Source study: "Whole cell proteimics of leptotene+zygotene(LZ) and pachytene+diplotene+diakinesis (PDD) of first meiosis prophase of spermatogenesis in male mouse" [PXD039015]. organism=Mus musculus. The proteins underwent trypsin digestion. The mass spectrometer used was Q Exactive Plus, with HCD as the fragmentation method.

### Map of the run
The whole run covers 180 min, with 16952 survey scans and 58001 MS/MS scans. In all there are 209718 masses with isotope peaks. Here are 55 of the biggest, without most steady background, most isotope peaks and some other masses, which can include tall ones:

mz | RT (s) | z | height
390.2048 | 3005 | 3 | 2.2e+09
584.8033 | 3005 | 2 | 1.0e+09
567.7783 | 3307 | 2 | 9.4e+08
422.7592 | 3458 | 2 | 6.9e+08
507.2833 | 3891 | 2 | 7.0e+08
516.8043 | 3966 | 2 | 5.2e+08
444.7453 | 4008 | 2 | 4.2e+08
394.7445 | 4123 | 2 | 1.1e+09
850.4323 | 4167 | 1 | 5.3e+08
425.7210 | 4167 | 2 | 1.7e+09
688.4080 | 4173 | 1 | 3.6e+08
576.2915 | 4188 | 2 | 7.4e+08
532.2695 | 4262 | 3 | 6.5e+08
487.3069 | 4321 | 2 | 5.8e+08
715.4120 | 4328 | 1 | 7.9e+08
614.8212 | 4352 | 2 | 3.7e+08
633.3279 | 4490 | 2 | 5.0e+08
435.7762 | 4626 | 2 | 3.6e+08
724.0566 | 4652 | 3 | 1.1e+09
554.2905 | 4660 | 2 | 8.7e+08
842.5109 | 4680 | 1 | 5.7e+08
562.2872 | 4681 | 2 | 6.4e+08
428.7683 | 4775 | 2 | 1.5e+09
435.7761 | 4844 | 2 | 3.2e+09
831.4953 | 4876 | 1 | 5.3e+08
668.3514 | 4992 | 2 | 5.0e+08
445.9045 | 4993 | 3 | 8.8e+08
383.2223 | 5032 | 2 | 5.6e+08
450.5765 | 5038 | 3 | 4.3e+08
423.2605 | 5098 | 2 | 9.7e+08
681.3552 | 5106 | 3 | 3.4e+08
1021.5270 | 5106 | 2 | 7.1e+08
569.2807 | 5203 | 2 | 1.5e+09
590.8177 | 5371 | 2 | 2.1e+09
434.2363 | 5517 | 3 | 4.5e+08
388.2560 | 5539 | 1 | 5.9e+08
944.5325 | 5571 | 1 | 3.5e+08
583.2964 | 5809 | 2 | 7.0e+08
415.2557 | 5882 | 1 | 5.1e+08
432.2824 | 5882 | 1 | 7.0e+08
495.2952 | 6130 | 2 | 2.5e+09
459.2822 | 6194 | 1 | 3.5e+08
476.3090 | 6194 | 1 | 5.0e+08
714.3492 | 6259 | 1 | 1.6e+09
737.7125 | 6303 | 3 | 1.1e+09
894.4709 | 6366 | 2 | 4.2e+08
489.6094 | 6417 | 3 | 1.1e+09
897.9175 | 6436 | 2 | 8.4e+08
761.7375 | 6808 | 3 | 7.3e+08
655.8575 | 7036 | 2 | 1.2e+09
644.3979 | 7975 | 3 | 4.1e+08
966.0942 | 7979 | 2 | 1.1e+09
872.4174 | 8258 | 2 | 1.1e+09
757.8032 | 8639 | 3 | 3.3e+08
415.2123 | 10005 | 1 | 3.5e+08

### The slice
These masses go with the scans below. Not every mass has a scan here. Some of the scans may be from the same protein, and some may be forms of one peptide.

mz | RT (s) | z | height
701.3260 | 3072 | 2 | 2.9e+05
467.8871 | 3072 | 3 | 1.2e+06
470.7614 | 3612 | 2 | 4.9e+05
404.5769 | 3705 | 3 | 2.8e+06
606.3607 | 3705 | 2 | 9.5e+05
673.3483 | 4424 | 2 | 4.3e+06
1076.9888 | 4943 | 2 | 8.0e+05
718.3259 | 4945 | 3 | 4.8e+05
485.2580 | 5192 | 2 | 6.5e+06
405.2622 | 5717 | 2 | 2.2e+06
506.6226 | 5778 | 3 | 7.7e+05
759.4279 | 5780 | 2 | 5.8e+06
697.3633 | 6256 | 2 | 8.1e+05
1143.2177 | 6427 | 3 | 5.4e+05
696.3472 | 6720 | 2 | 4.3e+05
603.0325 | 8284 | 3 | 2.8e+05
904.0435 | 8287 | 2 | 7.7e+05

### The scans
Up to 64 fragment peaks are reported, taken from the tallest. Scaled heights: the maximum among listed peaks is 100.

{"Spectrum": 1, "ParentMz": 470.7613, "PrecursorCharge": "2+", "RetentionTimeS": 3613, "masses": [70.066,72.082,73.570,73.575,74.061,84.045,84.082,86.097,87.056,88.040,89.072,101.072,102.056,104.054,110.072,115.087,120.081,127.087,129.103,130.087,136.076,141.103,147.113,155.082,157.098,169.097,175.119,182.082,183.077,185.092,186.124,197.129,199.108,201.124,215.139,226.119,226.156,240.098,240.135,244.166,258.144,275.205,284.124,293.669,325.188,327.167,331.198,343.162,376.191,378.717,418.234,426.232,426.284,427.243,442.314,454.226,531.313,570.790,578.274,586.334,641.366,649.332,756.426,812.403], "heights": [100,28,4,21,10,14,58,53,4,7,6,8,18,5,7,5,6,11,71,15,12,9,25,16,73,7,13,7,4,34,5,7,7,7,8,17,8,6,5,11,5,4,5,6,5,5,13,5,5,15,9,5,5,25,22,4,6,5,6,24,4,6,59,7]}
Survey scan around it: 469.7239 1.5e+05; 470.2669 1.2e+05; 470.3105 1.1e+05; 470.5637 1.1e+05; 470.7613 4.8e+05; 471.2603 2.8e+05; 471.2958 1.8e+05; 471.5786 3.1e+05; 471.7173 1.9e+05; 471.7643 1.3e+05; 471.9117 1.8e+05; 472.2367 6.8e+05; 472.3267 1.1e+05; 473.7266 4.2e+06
Putative peptide: SPPQISPSK (98%)
Annotation:
147.113 → y1
331.198 → y3
418.234 → y4
531.313 → y5
756.426 → y7
378.717 → y7++
427.243 → y8++
185.092 → b2
129.103 → y1-H2O
130.087 → y1-NH3
641.366 → y6-H2O
157.098 → a2
201.124 → internal-IS
226.119 → internal-PQ
426.232 → internal-PQIS
70.066 → imm. P
84.045 → imm. Q-NH3
84.082 → imm. K-NH3
86.097 → imm. L/I
101.072 → imm. Q

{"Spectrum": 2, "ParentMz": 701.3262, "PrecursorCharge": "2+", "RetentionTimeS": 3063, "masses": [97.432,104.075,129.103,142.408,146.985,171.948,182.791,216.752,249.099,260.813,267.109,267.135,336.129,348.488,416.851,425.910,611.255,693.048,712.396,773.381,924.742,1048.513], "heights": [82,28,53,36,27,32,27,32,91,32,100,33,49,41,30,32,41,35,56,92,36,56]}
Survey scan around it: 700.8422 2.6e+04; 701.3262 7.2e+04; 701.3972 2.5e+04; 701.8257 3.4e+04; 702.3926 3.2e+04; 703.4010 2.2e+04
Putative peptide: EHSFQPEQNTGK (90%)
Annotation:
773.381 → y7
1048.513 → y9
267.109 → b2
129.103 → y1-H2O
249.099 → b2-H2O
336.129 → b3-H2O
611.255 → b5-H2O

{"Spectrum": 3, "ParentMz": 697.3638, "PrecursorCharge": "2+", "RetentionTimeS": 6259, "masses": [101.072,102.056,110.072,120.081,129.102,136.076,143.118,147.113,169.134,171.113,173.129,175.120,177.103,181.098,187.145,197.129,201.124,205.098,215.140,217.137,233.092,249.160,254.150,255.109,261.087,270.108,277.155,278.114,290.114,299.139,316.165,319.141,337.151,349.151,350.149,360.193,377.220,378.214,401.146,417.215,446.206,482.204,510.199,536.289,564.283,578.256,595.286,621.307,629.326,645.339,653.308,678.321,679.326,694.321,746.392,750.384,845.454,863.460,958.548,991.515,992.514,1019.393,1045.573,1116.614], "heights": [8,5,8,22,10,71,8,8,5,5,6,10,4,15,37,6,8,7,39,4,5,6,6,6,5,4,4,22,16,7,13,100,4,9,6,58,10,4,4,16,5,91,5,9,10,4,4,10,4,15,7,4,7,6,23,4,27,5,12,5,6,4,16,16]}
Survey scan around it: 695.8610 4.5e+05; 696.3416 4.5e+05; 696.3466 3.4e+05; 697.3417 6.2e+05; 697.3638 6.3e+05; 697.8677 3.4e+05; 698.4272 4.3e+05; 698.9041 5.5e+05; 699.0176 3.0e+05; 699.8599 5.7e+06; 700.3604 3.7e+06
Putative peptide: YNASLVTPEMLR (99%)
Annotation:
175.120 → y1
645.339 → y5
746.392 → y6
845.454 → y7
958.548 → y8
1045.573 → y9
1116.614 → y10
278.114 → b2
349.151 → b3
261.087 → b2-NH3
102.056 → imm. E
136.076 → imm. Y

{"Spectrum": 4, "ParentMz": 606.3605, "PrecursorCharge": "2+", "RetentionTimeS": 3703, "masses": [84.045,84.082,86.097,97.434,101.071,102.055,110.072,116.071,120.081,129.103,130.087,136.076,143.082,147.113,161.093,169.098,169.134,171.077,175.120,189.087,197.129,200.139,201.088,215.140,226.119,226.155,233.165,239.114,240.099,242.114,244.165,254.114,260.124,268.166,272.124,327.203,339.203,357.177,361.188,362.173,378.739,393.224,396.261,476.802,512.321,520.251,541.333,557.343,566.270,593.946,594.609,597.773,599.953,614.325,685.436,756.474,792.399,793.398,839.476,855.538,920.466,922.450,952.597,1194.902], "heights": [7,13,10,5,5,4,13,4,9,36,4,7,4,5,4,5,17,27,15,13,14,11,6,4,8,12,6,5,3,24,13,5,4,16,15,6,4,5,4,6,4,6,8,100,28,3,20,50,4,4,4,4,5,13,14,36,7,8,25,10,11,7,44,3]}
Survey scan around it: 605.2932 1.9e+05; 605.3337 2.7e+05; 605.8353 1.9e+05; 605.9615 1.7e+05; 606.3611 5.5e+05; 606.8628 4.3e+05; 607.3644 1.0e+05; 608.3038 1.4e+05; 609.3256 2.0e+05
Putative peptide: STAPVAKPLATR (99%)
Annotation:
175.120 → y1
557.343 → y5
685.436 → y6
756.474 → y7
378.739 → y7++
855.538 → y8
952.597 → y9
476.802 → y9++
512.321 → y10++
189.087 → b2
260.124 → b3
357.177 → b4
171.077 → b2-H2O
242.114 → b3-H2O
161.093 → a2
169.098 → internal-AP
169.134 → internal-PV-CO
197.129 → internal-PV
200.139 → internal-AK
226.155 → internal-KP
268.166 → internal-APV
339.203 → internal-APVA
396.261 → internal-PVAK
84.082 → imm. K-NH3
86.097 → imm. L/I

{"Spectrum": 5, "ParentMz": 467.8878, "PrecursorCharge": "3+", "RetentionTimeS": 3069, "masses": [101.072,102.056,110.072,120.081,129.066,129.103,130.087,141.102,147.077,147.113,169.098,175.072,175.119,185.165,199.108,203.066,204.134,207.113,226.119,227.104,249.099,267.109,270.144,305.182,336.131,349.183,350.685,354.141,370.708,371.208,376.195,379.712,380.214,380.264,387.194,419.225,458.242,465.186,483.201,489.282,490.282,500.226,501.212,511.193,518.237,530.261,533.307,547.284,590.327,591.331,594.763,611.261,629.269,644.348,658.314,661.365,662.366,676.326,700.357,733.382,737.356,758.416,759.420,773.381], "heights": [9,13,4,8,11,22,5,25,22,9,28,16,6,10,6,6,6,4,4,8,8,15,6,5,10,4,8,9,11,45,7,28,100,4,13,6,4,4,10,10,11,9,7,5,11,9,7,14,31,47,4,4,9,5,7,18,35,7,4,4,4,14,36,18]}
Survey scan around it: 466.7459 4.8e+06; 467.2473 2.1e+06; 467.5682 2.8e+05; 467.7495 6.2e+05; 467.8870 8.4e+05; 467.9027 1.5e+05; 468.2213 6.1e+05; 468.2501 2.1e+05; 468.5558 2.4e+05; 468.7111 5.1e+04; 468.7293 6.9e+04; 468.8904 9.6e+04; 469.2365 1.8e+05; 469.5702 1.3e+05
Putative peptide: EHSFQPEQNTGK (99%)
Annotation:
147.113 → y1
204.134 → y2
305.182 → y3
419.225 → y4
547.284 → y5
676.326 → y6
773.381 → y7
387.194 → y7++
267.109 → b2
354.141 → b3
501.212 → b4
629.269 → b5
129.103 → y1-H2O
130.087 → y1-NH3
530.261 → y5-NH3
658.314 → y6-H2O
249.099 → b2-H2O
336.131 → b3-H2O
483.201 → b4-H2O
611.261 → b5-H2O
102.056 → a1
500.226 → internal-HSFQ
101.072 → imm. Q
110.072 → imm. H
120.081 → imm. F

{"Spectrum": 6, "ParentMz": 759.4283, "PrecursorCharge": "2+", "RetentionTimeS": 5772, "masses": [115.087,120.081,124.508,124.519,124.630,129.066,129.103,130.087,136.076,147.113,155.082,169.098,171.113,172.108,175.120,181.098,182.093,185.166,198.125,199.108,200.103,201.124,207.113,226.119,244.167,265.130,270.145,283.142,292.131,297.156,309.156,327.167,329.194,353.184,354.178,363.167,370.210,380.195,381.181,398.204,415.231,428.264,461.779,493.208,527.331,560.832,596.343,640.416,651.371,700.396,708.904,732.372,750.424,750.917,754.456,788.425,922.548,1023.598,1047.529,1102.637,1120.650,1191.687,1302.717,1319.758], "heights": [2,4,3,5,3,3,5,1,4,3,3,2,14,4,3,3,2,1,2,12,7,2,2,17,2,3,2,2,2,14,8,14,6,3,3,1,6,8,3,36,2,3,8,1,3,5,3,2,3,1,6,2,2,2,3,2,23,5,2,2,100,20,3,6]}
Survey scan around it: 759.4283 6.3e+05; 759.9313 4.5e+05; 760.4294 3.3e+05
Putative peptide: TPQAPTPANLVVGPR (99%)
Annotation:
175.120 → y1
329.194 → y3
428.264 → y4
527.331 → y5
640.416 → y6
754.456 → y7
922.548 → y9
461.779 → y9++
1023.598 → y10
1120.650 → y11
560.832 → y11++
1191.687 → y12
596.343 → y12++
1319.758 → y13
708.904 → y14++
199.108 → b2
327.167 → b3
398.204 → b4
1102.637 → y11-H2O
1302.717 → y13-NH3
651.371 → y13-H2O++
700.396 → y14-NH3++
181.098 → b2-H2O
309.156 → b3-H2O
380.195 → b4-H2O
381.181 → b4-NH3
171.113 → a2
370.210 → a4
750.424 → prec-H2O++
750.917 → prec-NH3++
155.082 → internal-GP
169.098 → internal-AP
172.108 → internal-QA-CO
198.125 → internal-PQ-CO
200.103 → internal-QA
226.119 → internal-PQ
270.145 → internal-APT
283.142 → internal-PAN
297.156 → internal-PQA

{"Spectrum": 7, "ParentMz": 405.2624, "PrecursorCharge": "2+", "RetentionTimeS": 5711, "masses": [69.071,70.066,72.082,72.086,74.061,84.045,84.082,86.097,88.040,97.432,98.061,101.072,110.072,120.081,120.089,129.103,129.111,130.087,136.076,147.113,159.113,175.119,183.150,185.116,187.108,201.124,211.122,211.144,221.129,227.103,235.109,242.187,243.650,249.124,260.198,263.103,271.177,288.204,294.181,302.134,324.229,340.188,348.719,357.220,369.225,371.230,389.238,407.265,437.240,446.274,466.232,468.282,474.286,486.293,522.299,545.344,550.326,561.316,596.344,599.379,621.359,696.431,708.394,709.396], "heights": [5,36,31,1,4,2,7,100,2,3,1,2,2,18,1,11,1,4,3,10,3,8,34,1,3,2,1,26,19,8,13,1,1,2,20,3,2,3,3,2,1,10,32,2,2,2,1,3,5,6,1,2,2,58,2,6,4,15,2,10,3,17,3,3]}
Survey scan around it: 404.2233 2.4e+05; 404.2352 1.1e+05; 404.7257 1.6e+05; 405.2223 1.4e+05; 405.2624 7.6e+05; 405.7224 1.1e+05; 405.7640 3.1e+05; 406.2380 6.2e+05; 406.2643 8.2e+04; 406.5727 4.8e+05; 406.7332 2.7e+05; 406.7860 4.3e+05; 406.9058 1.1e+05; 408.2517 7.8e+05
Putative peptide: IPLPELK (90%) or IPLPEIK (10%)
Annotation under the best match:
147.113 → y1
260.198 → y2
389.238 → y3
486.293 → y4
243.650 → y4++
599.379 → y5
696.431 → y6
348.719 → y6++
211.144 → b2
324.229 → b3
550.326 → b5
129.103 → y1-H2O
130.087 → y1-NH3
242.187 → y2-H2O
371.230 → y3-H2O
468.282 → y4-H2O
183.150 → a2
227.103 → internal-PE
340.188 → internal-LPE
437.240 → internal-PLPE
70.066 → imm. P
84.045 → imm. E-H2O
84.082 → imm. K-NH3
86.097 → imm. L/I

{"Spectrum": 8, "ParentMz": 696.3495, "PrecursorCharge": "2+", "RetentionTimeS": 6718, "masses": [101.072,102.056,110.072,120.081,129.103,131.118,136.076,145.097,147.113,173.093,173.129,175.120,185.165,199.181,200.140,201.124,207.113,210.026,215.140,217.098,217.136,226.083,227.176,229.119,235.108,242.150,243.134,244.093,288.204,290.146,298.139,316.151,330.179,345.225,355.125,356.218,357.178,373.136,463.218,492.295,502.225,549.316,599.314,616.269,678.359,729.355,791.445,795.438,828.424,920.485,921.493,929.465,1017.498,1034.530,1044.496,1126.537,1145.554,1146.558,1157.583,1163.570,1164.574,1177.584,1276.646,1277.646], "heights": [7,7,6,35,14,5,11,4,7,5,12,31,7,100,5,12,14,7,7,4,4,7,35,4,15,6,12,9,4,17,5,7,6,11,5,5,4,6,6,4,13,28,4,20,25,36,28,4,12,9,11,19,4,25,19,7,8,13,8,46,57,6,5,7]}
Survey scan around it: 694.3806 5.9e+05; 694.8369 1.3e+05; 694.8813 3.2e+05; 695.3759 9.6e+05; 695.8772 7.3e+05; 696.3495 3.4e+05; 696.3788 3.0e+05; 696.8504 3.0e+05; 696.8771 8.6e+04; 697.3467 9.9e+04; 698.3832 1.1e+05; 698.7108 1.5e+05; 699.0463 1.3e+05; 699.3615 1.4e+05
Putative peptide: FSLDTVINPDDR (99%)
Annotation:
175.120 → y1
290.146 → y2
502.225 → y4
616.269 → y5
729.355 → y6
828.424 → y7
929.465 → y8
1044.496 → y9
1157.583 → y10
235.108 → b2
463.218 → b4
217.098 → b2-H2O
330.179 → b3-H2O
207.113 → a2
298.139 → internal-SLD-H2O
316.151 → internal-SLD
120.081 → imm. F

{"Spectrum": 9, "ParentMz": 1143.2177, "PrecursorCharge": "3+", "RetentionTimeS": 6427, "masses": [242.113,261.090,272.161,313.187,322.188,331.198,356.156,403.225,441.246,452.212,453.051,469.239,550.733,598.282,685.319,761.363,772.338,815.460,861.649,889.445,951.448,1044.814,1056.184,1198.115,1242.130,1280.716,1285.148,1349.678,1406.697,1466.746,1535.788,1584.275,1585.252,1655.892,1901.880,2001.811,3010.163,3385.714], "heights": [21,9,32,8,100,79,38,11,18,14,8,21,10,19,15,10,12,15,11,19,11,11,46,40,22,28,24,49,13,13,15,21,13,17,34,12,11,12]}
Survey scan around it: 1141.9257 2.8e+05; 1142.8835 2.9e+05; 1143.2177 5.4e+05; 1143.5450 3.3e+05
Putative peptide: EMPGSN(+0.98)IESSPEVEERPAVLSALDQSQSQPSK (35%) or another sequence or form (65%)
Annotation:
331.198 → y3
889.445 → y8
1655.892 → y16
1198.115 → y22++
1285.148 → y24++
1349.678 → y25++
1584.275 → y30++
261.090 → b2
313.187 → y3-H2O
441.246 → y4-H2O
242.113 → internal-PGS
272.161 → internal-LSA

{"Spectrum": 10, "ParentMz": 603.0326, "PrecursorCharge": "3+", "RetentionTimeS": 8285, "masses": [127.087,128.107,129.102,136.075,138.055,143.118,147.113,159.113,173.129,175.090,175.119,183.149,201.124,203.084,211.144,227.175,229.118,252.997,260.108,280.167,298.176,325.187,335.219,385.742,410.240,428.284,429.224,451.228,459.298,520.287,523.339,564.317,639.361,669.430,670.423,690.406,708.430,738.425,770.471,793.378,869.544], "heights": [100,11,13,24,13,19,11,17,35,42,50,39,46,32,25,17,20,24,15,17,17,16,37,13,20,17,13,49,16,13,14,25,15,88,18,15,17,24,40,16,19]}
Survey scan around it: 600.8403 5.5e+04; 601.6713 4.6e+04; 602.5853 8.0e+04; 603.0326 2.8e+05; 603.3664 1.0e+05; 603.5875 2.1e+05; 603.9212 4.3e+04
Putative peptide: LSPLPSLMVVTPLAQIK (99%)
Annotation:
147.113 → y1
459.298 → y4
669.430 → y6
335.219 → y6++
770.471 → y7
385.742 → y7++
869.544 → y8
201.124 → b2
298.176 → b3
708.430 → b7
129.102 → y1-H2O
280.167 → b3-H2O
173.129 → a2
410.240 → internal-PLAQ

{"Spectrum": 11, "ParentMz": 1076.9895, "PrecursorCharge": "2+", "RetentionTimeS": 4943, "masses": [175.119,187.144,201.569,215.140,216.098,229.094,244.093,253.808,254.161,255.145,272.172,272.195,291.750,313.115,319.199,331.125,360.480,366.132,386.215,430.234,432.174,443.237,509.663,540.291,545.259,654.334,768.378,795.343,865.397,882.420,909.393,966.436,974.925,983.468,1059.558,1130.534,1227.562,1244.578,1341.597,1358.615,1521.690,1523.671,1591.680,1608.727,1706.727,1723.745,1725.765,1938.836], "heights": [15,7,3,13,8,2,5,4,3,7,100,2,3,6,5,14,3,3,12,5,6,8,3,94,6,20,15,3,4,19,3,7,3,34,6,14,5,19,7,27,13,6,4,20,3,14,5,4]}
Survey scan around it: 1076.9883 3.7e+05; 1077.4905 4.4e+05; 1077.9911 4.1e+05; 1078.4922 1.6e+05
Putative peptide: LTSQDSYNNFTNNNPGNPR (99%)
Annotation:
175.119 → y1
272.172 → y2
386.215 → y3
443.237 → y4
540.291 → y5
654.334 → y6
768.378 → y7
882.420 → y8
983.468 → y9
1130.534 → y10
1244.578 → y11
1358.615 → y12
1521.690 → y13
1608.727 → y14
1723.745 → y15
1938.836 → y17
215.140 → b2
430.234 → b4
545.259 → b5
909.393 → b8
254.161 → y2-H2O
255.145 → y2-NH3
865.397 → y8-NH3
966.436 → y9-NH3
1227.562 → y11-NH3
1341.597 → y12-NH3
1591.680 → y14-NH3
1706.727 → y15-NH3
187.144 → a2
216.098 → internal-SQ
229.094 → internal-NN
244.093 → internal-QD
313.115 → internal-SQD-H2O
331.125 → internal-SQD
366.132 → internal-DSY
432.174 → internal-TSQD

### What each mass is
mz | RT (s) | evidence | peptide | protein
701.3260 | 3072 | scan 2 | EHSFQPEQNTGK | Wdr18
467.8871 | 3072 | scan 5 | EHSFQPEQNTGK | Wdr18
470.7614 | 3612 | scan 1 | SPPQISPSK | Bcas3
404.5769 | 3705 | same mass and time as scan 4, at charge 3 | STAPVAKPLATR | Suz12
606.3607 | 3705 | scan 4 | STAPVAKPLATR | Suz12
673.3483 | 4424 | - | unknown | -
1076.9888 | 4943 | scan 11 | LTSQDSYNNFTNNNPGNPR | Bcas3
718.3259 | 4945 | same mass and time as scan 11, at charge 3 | LTSQDSYNNFTNNNPGNPR | Bcas3
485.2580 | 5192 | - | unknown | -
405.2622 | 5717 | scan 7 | IPLPELK | Taf5 (or a close relative)
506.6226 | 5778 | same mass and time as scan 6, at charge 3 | TPQAPTPANLVVGPR | Srrm2
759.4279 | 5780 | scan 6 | TPQAPTPANLVVGPR | Srrm2
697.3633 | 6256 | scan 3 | YNASLVTPEMLR | Atp7a
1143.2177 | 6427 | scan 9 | EMPGSN(+0.98)IESSPEVEERPAVLSALDQSQSQPSK (only a guess) | Srrm2, if the peptide is right
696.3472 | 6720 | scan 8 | FSLDTVINPDDR | Isca2
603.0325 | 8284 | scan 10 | LSPLPSLMVVTPLAQIK | Bcas3
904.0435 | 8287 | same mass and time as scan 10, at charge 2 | LSPLPSLMVVTPLAQIK | Bcas3

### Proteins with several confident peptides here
- Scans 1, 10 and 11: 3 peptides of BCAS3 microtubule associated cell migration factor (Bcas3, Q8CCN5). These scans cover residues 498-533 and 565-573 of its 928 residues.